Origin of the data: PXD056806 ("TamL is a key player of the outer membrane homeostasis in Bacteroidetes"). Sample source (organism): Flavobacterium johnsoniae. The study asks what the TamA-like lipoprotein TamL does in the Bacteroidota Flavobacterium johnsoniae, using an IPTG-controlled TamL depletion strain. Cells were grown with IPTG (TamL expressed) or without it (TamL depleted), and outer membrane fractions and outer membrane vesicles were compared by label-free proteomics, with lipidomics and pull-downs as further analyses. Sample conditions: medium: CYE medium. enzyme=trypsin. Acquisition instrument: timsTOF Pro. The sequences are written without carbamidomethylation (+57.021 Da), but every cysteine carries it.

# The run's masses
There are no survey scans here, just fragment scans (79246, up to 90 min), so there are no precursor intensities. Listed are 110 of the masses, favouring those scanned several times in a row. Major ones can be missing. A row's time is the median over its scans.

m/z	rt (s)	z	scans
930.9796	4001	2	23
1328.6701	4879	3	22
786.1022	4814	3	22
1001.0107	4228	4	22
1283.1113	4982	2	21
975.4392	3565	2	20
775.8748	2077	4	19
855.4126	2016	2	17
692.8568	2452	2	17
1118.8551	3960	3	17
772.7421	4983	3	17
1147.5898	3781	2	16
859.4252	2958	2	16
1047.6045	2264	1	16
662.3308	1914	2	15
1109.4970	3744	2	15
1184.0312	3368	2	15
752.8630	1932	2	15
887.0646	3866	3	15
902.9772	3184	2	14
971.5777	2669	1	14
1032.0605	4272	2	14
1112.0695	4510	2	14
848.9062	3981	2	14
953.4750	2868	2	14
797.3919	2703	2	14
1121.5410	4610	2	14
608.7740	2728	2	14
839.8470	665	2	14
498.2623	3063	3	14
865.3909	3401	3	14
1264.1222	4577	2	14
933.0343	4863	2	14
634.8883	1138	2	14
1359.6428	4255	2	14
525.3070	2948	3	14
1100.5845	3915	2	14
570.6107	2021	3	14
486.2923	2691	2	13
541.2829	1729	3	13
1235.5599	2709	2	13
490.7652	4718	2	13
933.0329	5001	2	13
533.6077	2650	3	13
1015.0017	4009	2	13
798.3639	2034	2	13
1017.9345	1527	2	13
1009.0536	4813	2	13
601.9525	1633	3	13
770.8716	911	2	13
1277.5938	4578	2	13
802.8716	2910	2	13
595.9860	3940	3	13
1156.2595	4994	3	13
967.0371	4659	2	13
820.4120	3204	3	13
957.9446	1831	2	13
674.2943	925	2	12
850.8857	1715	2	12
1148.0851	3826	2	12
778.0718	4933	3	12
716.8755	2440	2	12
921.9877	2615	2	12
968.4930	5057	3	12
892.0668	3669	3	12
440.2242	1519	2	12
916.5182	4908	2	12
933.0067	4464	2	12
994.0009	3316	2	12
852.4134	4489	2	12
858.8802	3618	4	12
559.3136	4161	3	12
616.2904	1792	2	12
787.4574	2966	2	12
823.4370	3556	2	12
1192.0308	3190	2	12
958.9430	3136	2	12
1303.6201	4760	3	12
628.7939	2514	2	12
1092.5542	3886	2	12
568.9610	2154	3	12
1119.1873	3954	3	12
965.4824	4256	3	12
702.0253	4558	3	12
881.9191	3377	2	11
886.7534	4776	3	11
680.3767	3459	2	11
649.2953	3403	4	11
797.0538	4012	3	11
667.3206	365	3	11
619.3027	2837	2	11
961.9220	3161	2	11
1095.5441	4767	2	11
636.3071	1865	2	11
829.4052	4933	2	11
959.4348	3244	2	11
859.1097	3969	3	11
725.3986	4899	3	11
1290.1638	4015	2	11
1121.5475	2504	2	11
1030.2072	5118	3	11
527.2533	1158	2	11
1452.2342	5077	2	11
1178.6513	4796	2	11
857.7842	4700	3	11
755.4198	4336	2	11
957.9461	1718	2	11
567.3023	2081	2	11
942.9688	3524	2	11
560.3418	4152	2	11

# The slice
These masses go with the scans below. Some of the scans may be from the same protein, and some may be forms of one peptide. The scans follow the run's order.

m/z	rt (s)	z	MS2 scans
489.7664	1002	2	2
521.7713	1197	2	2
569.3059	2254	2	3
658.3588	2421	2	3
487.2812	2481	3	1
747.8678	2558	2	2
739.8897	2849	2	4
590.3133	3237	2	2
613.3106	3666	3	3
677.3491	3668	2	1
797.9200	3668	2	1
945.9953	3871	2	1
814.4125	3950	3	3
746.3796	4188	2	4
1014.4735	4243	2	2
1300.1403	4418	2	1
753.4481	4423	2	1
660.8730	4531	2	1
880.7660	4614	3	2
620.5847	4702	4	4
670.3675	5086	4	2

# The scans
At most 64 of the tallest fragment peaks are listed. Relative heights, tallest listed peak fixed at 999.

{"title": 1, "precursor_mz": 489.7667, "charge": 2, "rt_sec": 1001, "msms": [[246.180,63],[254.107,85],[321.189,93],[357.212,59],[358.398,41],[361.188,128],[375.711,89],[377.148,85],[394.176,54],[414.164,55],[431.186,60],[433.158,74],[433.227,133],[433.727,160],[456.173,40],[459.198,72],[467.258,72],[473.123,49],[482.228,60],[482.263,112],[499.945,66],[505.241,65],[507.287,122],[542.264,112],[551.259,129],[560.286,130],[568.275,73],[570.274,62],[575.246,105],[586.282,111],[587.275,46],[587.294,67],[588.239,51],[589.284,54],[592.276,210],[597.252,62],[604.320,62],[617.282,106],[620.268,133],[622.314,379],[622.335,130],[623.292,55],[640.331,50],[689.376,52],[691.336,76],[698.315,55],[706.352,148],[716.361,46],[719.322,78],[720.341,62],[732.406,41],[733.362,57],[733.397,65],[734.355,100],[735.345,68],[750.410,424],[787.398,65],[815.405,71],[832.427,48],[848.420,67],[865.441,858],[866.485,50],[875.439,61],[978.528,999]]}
Ion assignments:
246.180 → y2
507.287 → y4
622.314 → y5
750.410 → y6
375.711 → y6^2
865.441 → y7
433.227 → y7^2
357.212 → b3
586.282 → b5
733.362 → b6
832.427 → b7
604.320 → y5-H2O
732.406 → y6-H2O
733.397 → y6-NH3
848.420 → y7-NH3
568.275 → b5-H2O
815.405 → b7-NH3
978.528 → p
361.188 → internal NFV
505.241 → internal KDNF
Interpretation: LDKDNFVK
Assignment confidence: near certain
Source protein: Uncharacterized protein (Fjoh_0504, A5FMM2)

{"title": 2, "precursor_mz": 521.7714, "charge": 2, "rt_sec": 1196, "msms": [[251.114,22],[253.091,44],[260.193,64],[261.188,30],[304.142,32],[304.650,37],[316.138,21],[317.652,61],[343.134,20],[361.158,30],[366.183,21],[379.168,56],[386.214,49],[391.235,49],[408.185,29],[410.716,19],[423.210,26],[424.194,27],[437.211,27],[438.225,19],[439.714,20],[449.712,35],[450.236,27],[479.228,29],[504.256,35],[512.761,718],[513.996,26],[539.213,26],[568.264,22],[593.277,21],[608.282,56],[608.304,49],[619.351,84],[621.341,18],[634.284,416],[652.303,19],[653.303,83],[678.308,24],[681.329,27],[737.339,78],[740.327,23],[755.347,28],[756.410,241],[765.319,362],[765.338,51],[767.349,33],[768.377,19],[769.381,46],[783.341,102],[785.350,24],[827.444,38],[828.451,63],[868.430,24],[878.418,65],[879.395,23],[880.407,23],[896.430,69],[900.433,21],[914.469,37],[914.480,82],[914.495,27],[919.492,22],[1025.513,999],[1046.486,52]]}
Ion assignments:
260.193 → y2
391.235 → y3
619.351 → y5
756.410 → y6
827.444 → y7
914.480 → y8
424.194 → b4
539.213 → b5
652.303 → b6
783.341 → b7
896.430 → b8
634.284 → b6-H2O
317.652 → b6-H2O^2
765.338 → b7-H2O
878.418 → b8-H2O
879.395 → b8-NH3
439.714 → b8-H2O^2
755.347 → a7
868.430 → a8
512.761 → p-H2O^2
253.091 → internal HD
437.211 → internal AHDL
Interpretation: QSAHDLMIK
Assignment confidence: near certain
Source protein: Uncharacterized protein (Fjoh_0504, A5FMM2)

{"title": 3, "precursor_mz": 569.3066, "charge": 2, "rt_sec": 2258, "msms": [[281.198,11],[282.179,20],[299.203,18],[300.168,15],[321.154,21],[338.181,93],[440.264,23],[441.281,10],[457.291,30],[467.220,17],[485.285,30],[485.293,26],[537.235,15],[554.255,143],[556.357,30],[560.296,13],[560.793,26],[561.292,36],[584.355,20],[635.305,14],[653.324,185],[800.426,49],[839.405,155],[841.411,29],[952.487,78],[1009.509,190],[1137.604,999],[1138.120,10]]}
Ion assignments:
338.181 → y2
467.220 → y3
554.255 → y4
653.324 → y5
839.405 → y6
952.487 → y7
1009.509 → y8
299.203 → b3
485.285 → b4
584.355 → b5
800.426 → b7
321.154 → y2-NH3
537.235 → y4-NH3
281.198 → b3-H2O
282.179 → b3-NH3
457.291 → a4
556.357 → a5
560.296 → p-H2O^2
560.793 → p-NH3^2
1137.604 → p
300.168 → internal LW
561.292 → p-NH3^2 13C
Interpretation: KGLWVSEYR
Assignment confidence: near certain
Source protein: Uncharacterized protein (Fjoh_0504, A5FMM2)

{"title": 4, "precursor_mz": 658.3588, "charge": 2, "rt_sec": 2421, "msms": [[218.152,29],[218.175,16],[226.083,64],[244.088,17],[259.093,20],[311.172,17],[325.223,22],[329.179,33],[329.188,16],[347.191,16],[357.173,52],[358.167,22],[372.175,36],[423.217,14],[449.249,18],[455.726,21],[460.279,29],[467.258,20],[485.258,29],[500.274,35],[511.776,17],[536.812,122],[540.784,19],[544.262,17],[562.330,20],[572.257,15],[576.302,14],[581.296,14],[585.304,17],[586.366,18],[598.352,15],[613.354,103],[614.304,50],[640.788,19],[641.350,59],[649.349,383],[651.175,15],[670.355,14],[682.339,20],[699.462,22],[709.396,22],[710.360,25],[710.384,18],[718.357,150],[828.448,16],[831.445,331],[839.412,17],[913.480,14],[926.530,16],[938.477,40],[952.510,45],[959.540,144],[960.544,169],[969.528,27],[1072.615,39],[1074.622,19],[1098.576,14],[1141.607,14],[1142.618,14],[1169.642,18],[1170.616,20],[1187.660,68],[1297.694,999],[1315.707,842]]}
Ion assignments:
218.152 → y2
347.191 → y3
460.279 → y4
718.357 → y6
831.445 → y7
959.540 → y8
1072.615 → y9
536.812 → y9^2
1187.660 → y10
357.173 → b3
598.352 → b5
969.528 → b8
485.258 → b8^2
1098.576 → b9
585.304 → b10^2
1169.642 → y10-H2O
1170.616 → y10-NH3
226.083 → b2-H2O
467.258 → b4-H2O
709.396 → b6-H2O
710.360 → b6-NH3
839.412 → b7-NH3
952.510 → b8-NH3
540.784 → b9-H2O^2
576.302 → b10-H2O^2
329.179 → a3
649.349 → p-H2O^2
1315.707 → p
372.175 → internal LEE
960.544 → y8 13C
Interpretation: QDIKLEELEAK
Assignment confidence: near certain
Source protein: Uncharacterized protein (Fjoh_0504, A5FMM2)

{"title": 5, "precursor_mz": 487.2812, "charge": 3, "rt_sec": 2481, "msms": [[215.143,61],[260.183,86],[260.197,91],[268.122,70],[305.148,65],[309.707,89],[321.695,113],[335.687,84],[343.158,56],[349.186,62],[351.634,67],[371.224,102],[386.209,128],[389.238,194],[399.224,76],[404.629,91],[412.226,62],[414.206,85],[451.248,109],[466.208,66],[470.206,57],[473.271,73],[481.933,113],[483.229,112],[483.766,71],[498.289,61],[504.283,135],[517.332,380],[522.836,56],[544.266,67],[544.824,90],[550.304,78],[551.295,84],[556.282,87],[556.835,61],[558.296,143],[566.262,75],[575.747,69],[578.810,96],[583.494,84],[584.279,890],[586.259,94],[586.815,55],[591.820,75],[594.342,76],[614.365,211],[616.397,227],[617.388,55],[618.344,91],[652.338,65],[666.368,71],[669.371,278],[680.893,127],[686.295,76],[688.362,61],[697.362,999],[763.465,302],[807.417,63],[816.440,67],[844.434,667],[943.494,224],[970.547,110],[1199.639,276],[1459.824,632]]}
Ion assignments:
260.197 → y2
389.238 → y3
517.332 → y4
616.397 → y5
763.465 → y6
584.279 → b5
697.362 → b6
349.186 → b6^2
844.434 → b7
943.494 → b8
371.224 → y3-H2O
566.262 → b5-H2O
414.206 → b7-NH3^2
591.820 → b10-H2O^2
556.282 → a5
669.371 → a6
816.440 → a7
1459.824 → p
483.229 → internal DRPN
504.283 → internal FVKE
Interpretation: TDRPNLFVKELK
Assignment confidence: near certain
Source protein: Uncharacterized protein (Fjoh_0504, A5FMM2)

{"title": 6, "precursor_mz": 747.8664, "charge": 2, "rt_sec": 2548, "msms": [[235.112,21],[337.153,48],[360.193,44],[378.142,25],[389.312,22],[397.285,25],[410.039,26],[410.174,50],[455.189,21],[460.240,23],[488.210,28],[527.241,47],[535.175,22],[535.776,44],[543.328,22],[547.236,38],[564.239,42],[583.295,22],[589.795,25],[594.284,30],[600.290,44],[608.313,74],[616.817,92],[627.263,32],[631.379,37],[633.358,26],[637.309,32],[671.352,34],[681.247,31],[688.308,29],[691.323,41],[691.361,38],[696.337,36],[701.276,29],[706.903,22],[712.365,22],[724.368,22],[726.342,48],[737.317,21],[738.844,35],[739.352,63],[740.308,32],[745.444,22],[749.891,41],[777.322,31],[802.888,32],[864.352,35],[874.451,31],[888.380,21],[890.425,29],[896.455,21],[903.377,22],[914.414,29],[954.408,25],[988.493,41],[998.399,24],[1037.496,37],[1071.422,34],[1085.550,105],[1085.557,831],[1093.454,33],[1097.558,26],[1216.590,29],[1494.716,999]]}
Ion assignments:
631.379 → y5
874.451 → y7
988.493 → y8
1085.557 → y9
616.817 → y10^2
410.174 → b3
864.352 → b7
608.313 → y10-NH3^2
235.112 → a2
739.352 → p-NH3^2
1494.716 → p
455.189 → internal PNEN
488.210 → internal FPNE
Interpretation: DFFPNENNELKK
Assignment confidence: very likely
Source protein: Uncharacterized protein (Fjoh_0504, A5FMM2)

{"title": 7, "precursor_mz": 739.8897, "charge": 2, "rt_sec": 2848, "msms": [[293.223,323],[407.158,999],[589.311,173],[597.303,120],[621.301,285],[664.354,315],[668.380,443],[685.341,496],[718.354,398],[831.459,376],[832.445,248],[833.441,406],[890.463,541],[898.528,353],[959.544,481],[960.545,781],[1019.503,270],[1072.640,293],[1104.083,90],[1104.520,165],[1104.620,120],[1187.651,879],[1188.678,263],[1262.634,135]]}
Relative to scan 4, this peptide measures about 163.06 Da heavier. The peaks in common include that scan's y6, y7, y8 and y10.
Ion assignments:
589.311 → y5
718.354 → y6
831.459 → y7
959.544 → y8
1072.640 → y9
1187.651 → y10
407.158 → b3
890.463 → b7
1019.503 → b8
Interpretation: YQDIKLEELEAK
Assignment confidence: near certain
Source protein: Uncharacterized protein (Fjoh_0504, A5FMM2)

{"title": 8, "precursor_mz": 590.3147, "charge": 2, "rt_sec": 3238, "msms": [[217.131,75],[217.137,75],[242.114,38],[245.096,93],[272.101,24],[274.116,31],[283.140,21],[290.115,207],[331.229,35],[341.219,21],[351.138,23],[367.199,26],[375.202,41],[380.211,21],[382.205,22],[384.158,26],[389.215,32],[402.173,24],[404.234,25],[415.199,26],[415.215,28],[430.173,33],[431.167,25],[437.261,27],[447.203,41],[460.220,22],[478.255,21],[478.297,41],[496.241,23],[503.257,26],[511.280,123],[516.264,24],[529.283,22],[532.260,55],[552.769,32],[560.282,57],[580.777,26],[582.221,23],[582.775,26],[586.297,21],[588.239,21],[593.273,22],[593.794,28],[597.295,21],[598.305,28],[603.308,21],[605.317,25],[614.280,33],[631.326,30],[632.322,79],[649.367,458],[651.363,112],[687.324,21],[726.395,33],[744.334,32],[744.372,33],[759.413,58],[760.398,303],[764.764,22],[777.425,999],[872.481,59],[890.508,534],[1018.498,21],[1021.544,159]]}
Ion assignments:
331.229 → y3
478.297 → y4
649.367 → y6
777.425 → y7
389.215 → y7^2
890.508 → y8
1021.544 → y9
511.280 → y9^2
290.115 → b3
760.398 → y7-NH3
272.101 → b3-H2O
375.202 → internal NFL
Interpretation: SAMIQGNFLAK
Assignment confidence: near certain
Source protein: Uncharacterized protein (Fjoh_0504, A5FMM2)

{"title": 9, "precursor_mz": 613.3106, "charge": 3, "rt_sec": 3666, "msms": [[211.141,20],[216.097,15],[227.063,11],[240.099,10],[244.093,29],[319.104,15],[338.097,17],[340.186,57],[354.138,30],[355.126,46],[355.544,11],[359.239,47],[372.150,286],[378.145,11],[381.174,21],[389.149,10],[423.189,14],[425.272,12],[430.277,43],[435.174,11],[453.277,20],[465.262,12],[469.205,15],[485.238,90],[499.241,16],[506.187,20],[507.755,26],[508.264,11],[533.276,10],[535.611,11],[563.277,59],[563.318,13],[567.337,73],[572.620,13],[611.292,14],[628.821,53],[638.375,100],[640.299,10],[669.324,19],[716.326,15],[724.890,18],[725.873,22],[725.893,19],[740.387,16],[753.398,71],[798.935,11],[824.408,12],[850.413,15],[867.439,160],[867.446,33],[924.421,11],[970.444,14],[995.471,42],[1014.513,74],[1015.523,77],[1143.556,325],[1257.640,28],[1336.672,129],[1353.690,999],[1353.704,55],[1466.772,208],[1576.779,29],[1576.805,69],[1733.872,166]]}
Ion assignments:
359.239 → y3
430.277 → y4
567.337 → y5
638.375 → y6
753.398 → y7
867.446 → y8
1014.513 → y9
507.755 → y9^2
1143.556 → y10
628.821 → y11^2
1353.690 → y12
1466.772 → y13
244.093 → b2
372.150 → b3
485.238 → b4
824.408 → b7
850.413 → y8-NH3
499.241 → y9-NH3^2
563.277 → y10-H2O^2
1336.672 → y12-NH3
724.890 → y13-H2O^2
1576.805 → y14-H2O
227.063 → b2-NH3
354.138 → b3-H2O
355.126 → b3-NH3
216.097 → a2
340.186 → internal PIE
506.187 → internal EFND
716.326 → internal PIEFND
1015.523 → y9 13C
Interpretation: NEQLPIEFNDAHAALR
Assignment confidence: near certain
Source protein: Uncharacterized protein (Fjoh_0504, A5FMM2)

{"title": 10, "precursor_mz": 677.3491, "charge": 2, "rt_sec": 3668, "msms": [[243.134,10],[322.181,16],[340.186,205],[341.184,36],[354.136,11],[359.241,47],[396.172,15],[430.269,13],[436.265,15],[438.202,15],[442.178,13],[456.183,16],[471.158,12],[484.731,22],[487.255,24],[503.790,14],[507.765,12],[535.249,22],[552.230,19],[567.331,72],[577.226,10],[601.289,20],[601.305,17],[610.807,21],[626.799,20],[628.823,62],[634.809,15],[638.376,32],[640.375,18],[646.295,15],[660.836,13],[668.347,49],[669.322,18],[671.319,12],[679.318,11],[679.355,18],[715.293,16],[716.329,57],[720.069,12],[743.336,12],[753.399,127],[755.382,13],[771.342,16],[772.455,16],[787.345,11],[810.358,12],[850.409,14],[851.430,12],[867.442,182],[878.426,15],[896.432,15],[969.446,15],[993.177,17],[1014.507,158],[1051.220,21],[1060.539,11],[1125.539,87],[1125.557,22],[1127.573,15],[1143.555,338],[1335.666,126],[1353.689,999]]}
Against scan 9, the neutral mass is about 484.23 Da lighter. Recurring here: scan 9's y5, y6, y7, y8, y9, y9^2, y10 and y11^2. Shifted by that mass: scan 9's b7 to 340.186 (b3 here).
Ion assignments:
359.241 → y3
430.269 → y4
567.331 → y5
638.376 → y6
753.399 → y7
867.442 → y8
1014.507 → y9
507.765 → y9^2
1143.555 → y10
628.823 → y11^2
340.186 → b3
487.255 → b4
601.305 → b5
716.329 → b6
850.409 → y8-NH3
1125.539 → y10-H2O
322.181 → b3-H2O
668.347 → p-H2O^2
1353.689 → p
243.134 → internal IE
Interpretation: PIEFNDAHAALR
Assignment confidence: near certain
Source protein: Uncharacterized protein (Fjoh_0504, A5FMM2)

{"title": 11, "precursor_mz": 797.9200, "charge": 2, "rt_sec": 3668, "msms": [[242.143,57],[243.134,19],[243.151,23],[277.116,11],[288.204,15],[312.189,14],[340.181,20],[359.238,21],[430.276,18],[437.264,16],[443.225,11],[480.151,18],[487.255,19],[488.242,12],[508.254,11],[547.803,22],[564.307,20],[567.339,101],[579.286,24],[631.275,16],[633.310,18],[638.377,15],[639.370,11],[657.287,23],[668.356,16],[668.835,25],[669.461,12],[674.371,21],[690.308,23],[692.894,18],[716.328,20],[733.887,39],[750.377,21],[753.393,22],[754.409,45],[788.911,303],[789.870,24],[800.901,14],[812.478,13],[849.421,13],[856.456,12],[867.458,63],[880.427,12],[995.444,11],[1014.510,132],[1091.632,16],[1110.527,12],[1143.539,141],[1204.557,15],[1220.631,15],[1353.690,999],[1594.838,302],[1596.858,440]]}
Compared with scan 10, this peptide measures about 241.14 Da heavier. Recurring here: scan 10's y3, y4, y5, y6, y7, y8, y9 and y10.
Ion assignments:
288.204 → y2
359.238 → y3
430.276 → y4
567.339 → y5
638.377 → y6
753.393 → y7
867.458 → y8
1014.510 → y9
1143.539 → y10
1353.690 → y12
733.887 → y13^2
849.421 → y8-H2O
668.356 → y12-H2O^2
668.835 → y12-NH3^2
564.307 → b5-NH3
788.911 → p-H2O^2
1594.838 → p
243.134 → internal IE
277.116 → internal EF
487.255 → internal PIEF
716.328 → internal PIEFND
Interpretation: QLPIEFNDAHAALR
Assignment confidence: near certain
Source protein: Uncharacterized protein (Fjoh_0504, A5FMM2)

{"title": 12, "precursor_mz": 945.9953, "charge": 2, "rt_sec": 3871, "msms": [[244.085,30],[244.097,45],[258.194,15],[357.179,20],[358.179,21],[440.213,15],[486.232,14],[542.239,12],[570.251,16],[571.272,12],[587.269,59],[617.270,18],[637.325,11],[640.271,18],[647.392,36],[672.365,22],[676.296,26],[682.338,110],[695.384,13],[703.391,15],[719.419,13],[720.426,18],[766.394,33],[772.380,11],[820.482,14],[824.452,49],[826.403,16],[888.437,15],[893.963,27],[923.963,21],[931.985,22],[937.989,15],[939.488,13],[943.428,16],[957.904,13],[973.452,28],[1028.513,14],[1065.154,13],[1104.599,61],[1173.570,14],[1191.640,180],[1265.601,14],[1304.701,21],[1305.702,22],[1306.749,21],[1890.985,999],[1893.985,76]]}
Ion assignments:
647.392 → y5
1104.599 → y10
1191.640 → y11
703.391 → y13^2
824.452 → y15^2
244.097 → b2
357.179 → b3
587.269 → b5
973.452 → b9
1173.570 → b11
570.251 → b5-NH3
682.338 → b6-H2O
826.403 → b8-H2O
1890.985 → p
Interpretation: NEIETISGEVTAMQIKK
Assignment confidence: near certain
Source protein: Uncharacterized protein (Fjoh_0504, A5FMM2)

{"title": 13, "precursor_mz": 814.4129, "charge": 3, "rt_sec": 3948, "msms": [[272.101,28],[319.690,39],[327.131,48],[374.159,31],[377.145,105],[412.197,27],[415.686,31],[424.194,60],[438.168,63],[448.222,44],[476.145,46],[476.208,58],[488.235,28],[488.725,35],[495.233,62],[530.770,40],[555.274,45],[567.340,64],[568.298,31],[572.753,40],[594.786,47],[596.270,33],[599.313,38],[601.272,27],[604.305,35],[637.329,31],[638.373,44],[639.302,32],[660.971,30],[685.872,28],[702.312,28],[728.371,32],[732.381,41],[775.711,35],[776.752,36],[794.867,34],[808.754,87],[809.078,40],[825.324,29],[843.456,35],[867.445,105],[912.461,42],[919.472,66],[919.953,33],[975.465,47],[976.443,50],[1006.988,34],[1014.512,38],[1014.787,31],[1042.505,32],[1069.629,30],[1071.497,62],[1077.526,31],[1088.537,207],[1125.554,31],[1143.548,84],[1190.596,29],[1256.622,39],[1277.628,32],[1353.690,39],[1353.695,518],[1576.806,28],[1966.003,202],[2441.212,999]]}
Compared with scan 9, this peptide measures about 603.31 Da heavier. Shared peaks include that scan's y5, y6, y8, y9, y10 and y12. Moved by the same mass: scan 9's b3 to 975.465 (b8 here), b4 to 1088.537 (b9 here).
Ion assignments:
567.340 → y5
638.373 → y6
319.690 → y6^2
867.445 → y8
1014.512 → y9
1143.548 → y10
1256.622 → y11
1353.690 → y12
919.472 → y16^2
1966.003 → y17
377.145 → b3
476.208 → b4
604.305 → b5
424.194 → b7^2
975.465 → b8
488.235 → b8^2
1088.537 → b9
1077.526 → b19^2
1125.554 → y10-H2O
1576.806 → y14-H2O
415.686 → b7-NH3^2
1071.497 → b9-NH3
448.222 → a4
2441.212 → p
Interpretation: DNFVKNEQLPIEFNDAHAALR
Assignment confidence: near certain
Source protein: Uncharacterized protein (Fjoh_0504, A5FMM2)

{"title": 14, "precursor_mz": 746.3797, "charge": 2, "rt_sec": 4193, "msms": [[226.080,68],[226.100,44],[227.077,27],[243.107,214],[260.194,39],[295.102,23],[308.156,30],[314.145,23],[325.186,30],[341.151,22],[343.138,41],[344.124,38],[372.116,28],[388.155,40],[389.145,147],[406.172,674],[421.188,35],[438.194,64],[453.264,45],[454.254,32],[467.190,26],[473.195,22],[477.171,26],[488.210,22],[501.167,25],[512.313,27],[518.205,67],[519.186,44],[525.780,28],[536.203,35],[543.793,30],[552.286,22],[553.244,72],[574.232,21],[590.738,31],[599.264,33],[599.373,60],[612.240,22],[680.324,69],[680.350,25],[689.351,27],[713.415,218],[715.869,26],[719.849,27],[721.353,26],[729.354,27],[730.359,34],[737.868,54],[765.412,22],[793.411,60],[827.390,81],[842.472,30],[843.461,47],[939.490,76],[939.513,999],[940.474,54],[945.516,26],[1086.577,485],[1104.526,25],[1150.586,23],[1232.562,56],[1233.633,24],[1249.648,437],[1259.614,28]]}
Ion assignments:
260.194 → y2
599.373 → y5
713.415 → y6
842.472 → y7
939.513 → y8
1086.577 → y9
543.793 → y9^2
1249.648 → y10
689.351 → y11^2
243.107 → b2
406.172 → b3
553.244 → b4
1232.562 → b10
680.350 → y11-H2O^2
226.080 → b2-NH3
388.155 → b3-H2O
389.145 → b3-NH3
737.868 → p-NH3^2
325.186 → internal NPL
438.194 → internal PENP
488.210 → internal FPEN
680.324 → internal PENPLE
Interpretation: NQYFPENPLELK
Assignment confidence: near certain
Source protein: Uncharacterized protein (Fjoh_0504, A5FMM2)

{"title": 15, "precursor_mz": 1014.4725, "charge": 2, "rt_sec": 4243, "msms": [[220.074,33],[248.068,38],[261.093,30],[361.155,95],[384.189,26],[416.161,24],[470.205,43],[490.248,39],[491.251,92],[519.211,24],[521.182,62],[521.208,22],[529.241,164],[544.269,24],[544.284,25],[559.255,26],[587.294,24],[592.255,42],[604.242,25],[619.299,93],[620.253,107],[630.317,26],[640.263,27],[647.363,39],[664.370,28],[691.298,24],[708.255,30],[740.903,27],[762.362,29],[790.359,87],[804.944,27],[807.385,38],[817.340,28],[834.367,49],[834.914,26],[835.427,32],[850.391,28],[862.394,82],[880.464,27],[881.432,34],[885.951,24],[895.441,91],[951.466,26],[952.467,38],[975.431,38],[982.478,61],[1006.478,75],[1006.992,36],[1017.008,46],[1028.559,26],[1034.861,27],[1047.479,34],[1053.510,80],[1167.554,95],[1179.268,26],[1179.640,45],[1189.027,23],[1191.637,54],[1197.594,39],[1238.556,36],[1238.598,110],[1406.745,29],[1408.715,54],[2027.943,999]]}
Ion assignments:
490.248 → y4
619.299 → y5
895.441 → y7
982.478 → y8
1053.510 → y9
1167.554 → y10
1238.598 → y11
1408.715 → y13
248.068 → b2
361.155 → b3
521.182 → b4
620.253 → b5
790.359 → b7
975.431 → b9
220.074 → a2
592.255 → a5
762.362 → a7
2027.943 → p
Interpretation: SCLCVGLANASYLEN[Deamidated]DIK
Assignment confidence: very likely
Source protein: Uncharacterized protein (Fjoh_0504, A5FMM2)

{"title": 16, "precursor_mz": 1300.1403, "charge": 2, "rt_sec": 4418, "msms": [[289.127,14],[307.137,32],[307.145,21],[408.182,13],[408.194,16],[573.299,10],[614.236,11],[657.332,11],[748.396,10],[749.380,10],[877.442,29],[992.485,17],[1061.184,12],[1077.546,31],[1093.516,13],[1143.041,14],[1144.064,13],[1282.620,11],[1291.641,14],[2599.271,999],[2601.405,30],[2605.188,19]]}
Ion assignments:
307.145 → y2
408.194 → y3
748.396 → y6
877.442 → y7
1143.041 → y20^2
749.380 → b7
992.485 → b9
1093.516 → b10
573.299 → b5-H2O
1291.641 → p-NH3^2
2599.271 → p
Interpretation: VSQYLGTGWTSETLAQENLITCK
Assignment confidence: very likely
Source protein: CubicO group peptidase, beta-lactamase class C family (SAMN05444388_102558, A0A1M5JJ43)

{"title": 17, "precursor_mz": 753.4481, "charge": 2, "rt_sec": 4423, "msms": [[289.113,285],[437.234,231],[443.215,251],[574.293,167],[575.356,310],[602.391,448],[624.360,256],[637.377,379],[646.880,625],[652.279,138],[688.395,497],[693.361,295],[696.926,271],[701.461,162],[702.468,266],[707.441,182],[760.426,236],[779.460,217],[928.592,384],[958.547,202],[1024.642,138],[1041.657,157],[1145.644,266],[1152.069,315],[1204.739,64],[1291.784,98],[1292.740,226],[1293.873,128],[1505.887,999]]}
Ion assignments:
602.391 → y5
701.461 → y6
928.592 → y8
1204.739 → y10
1291.784 → y11
1024.642 → y9-NH3
637.377 → y11-H2O^2
688.395 → y12-NH3^2
Interpretation: ITSYLNLVDKIVK
Assignment confidence: near certain
Source protein: Uncharacterized protein (Fjoh_0504, A5FMM2)

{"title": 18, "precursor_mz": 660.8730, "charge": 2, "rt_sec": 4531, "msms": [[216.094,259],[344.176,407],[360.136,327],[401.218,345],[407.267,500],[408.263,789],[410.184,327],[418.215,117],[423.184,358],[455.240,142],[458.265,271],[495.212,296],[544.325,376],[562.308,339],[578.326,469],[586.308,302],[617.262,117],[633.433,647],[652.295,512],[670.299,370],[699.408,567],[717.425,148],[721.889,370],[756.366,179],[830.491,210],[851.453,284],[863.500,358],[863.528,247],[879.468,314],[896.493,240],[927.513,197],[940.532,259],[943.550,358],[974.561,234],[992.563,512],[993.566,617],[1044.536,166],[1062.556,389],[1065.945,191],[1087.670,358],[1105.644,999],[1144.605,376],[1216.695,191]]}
Ion assignments:
407.267 → y3
633.433 → y5
863.528 → y7
992.563 → y8
1105.644 → y9
216.094 → b2
974.561 → y8-H2O
544.325 → y9-H2O^2
1216.695 → y10-NH3
670.299 → b6-H2O
1044.536 → b9-NH3
993.566 → y8 13C
Interpretation: SQLETELLFLK
Assignment confidence: near certain
Source protein: Sensor histidine kinase (BKM63_11260, A0A1J7CKW2)

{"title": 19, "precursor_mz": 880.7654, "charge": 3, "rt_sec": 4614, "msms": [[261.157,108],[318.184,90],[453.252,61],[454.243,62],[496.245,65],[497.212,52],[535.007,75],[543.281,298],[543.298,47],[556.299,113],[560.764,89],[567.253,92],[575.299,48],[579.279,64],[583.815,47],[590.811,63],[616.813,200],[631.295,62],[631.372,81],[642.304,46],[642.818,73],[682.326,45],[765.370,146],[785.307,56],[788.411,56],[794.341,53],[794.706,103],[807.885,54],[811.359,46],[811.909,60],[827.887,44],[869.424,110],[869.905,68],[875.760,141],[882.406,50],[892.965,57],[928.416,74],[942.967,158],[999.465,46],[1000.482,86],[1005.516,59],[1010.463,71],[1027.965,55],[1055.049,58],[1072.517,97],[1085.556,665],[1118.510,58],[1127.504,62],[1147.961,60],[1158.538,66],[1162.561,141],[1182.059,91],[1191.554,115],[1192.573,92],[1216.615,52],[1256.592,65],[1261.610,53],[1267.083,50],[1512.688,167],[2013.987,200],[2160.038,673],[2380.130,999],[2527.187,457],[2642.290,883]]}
Compared with scan 6, the neutral mass is about 1145.56 Da heavier. Shared peaks include that scan's y5, y9 and y10^2.
Ion assignments:
631.372 → y5
1085.556 → y9
543.281 → y9^2
616.813 → y10^2
811.909 → y13^2
2160.038 → y17
2380.130 → y19
2527.187 → y20
261.157 → b2
318.184 → b3
631.295 → b10^2
1182.059 → y19-NH3^2
Interpretation: LFGYFENFKDFFPNENNELKK
Assignment confidence: very likely
Source protein: Uncharacterized protein (Fjoh_0504, A5FMM2)

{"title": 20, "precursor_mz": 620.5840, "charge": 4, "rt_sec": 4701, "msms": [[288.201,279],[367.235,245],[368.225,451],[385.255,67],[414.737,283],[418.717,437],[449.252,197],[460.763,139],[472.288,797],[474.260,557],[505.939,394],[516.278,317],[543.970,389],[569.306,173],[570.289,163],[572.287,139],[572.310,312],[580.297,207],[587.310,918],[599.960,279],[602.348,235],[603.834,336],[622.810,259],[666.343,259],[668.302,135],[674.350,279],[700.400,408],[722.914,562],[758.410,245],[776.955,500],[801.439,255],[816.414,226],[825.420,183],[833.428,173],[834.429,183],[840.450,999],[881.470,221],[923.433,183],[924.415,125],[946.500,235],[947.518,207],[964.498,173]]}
Ion assignments:
288.201 → y2
385.255 → y3
472.288 → y4
587.310 → y5
700.400 → y6
801.439 → y7
964.498 → y8
449.252 → b4
834.429 → b7
947.518 → b8
474.260 → b8^2
572.310 → b10^2
666.343 → b12^2
758.410 → b14^2
505.939 → b14^3
368.225 → y3-NH3
569.306 → y5-H2O
570.289 → y5-NH3
946.500 → y8-H2O
816.414 → b7-H2O
881.470 → b16-H2O^2
Interpretation: TPLHTFHIPVMGLAYTIDSPIR
Assignment confidence: near certain
Source protein: Uncharacterized protein (Fjoh_0504, A5FMM2)

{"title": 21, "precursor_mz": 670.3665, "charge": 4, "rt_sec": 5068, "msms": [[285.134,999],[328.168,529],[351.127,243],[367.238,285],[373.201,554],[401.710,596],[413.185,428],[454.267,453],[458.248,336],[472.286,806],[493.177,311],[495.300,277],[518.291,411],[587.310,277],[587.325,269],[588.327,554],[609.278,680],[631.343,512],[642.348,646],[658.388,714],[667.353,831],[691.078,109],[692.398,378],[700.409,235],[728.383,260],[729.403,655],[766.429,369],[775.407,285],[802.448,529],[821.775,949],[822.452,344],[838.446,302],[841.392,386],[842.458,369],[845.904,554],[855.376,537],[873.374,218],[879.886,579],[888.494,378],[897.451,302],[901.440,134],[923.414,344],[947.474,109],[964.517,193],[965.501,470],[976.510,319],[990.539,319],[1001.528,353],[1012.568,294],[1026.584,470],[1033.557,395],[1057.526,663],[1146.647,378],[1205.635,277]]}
Against scan 20, this peptide measures about 199.13 Da heavier. The peaks in common include scan 20's y4, y5, y6 and y8. Moved by the same mass: scan 20's b7 to 1033.557 (b9 here), b8 to 1146.647 (b10 here).
Ion assignments:
472.286 → y4
587.310 → y5
700.409 → y6
964.517 → y8
1205.635 → y11
965.501 → y17^2
1033.557 → b9
1146.647 → b10
822.452 → b15^2
947.474 → y8-NH3
Interpretation: AKTPLHTFHIPVMGLAYTIDSPIR
Assignment confidence: very likely
Source protein: Uncharacterized protein (Fjoh_0504, A5FMM2)

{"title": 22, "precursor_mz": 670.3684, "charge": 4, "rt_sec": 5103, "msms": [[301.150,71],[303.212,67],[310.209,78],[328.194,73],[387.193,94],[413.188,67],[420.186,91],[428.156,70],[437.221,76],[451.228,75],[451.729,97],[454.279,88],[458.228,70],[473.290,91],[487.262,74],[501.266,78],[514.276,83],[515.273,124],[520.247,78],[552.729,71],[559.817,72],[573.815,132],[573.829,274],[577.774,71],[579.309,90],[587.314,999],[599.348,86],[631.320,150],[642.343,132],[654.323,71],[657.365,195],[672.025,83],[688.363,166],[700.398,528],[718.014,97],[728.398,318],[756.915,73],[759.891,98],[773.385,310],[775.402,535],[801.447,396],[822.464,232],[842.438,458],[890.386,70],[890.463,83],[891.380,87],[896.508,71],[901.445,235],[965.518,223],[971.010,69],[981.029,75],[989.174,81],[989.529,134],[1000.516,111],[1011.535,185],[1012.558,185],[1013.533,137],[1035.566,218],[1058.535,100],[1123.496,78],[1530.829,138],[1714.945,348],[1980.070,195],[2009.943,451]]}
The same precursor as scan 21. Shared peaks include that scan's b15^2, y5, y6 and y17^2.
Ion assignments:
587.314 → y5
700.398 → y6
801.447 → y7
1035.566 → y9
965.518 → y17^2
896.508 → b8
573.829 → b10^2
1530.829 → b14
822.464 → b15^2
1714.945 → b16
454.279 → y4-H2O
728.398 → b13-H2O^2
756.915 → b14-H2O^2
981.029 → b18-H2O^2
Interpretation: AKTPLHTFHIPVMGLAYTIDSPIR
Assignment confidence: very likely
Source protein: Uncharacterized protein (Fjoh_0504, A5FMM2)
Looks chimeric with: AALKEEMQVGINAYALYK, charge 3, m/z 671.35; its peaks: b6 642.343, y5 657.365, b7 773.385, y7 842.438, b8 901.445, b9 1000.516

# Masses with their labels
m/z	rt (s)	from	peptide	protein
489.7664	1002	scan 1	LDKDNFVK	Uncharacterized protein (A5FMM2)
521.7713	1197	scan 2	QSAHDLMIK	Uncharacterized protein (A5FMM2)
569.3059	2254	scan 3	KGLWVSEYR	Uncharacterized protein (A5FMM2)
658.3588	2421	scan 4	QDIKLEELEAK	Uncharacterized protein (A5FMM2)
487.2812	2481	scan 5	TDRPNLFVKELK	Uncharacterized protein (A5FMM2)
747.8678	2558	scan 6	DFFPNENNELKK	Uncharacterized protein (A5FMM2)
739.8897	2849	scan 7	YQDIKLEELEAK	Uncharacterized protein (A5FMM2)
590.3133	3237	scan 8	SAMIQGNFLAK	Uncharacterized protein (A5FMM2)
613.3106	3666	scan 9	NEQLPIEFNDAHAALR	Uncharacterized protein (A5FMM2)
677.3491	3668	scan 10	PIEFNDAHAALR	Uncharacterized protein (A5FMM2)
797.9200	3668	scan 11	QLPIEFNDAHAALR	Uncharacterized protein (A5FMM2)
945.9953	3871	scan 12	NEIETISGEVTAMQIKK	Uncharacterized protein (A5FMM2)
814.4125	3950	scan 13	DNFVKNEQLPIEFNDAHAALR	Uncharacterized protein (A5FMM2)
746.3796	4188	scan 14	NQYFPENPLELK	Uncharacterized protein (A5FMM2)
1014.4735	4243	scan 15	SCLCVGLANASYLEN[Deamidated]DIK	Uncharacterized protein (A5FMM2)
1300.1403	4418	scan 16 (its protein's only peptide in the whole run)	VSQYLGTGWTSETLAQENLITCK	CubicO group peptidase, beta-lactamase class C family (A0A1M5JJ43) (rests on one peptide)
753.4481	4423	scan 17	ITSYLNLVDKIVK	Uncharacterized protein (A5FMM2)
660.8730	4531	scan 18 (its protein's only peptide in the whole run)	SQLETELLFLK	Sensor histidine kinase (A0A1J7CKW2) (rests on one peptide)
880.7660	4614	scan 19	LFGYFENFKDFFPNENNELKK	Uncharacterized protein (A5FMM2)
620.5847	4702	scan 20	TPLHTFHIPVMGLAYTIDSPIR	Uncharacterized protein (A5FMM2)
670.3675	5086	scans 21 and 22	AKTPLHTFHIPVMGLAYTIDSPIR	Uncharacterized protein (A5FMM2)

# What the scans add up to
- Scans 1, 2, 3, 4, 5, 6, 7, 8, 9, 10, 11, 12, 13, 14, 15, 17, 19, 20, 21 and 22: 19 peptides of Uncharacterized protein (Fjoh_0504, A5FMM2). These scans cover residues 2-25, 73-85, 154-177, 198-218, 229-248, 283-291, 297-308, 424-435, 455-472, 513-524 and 532-548 of its 602 residues.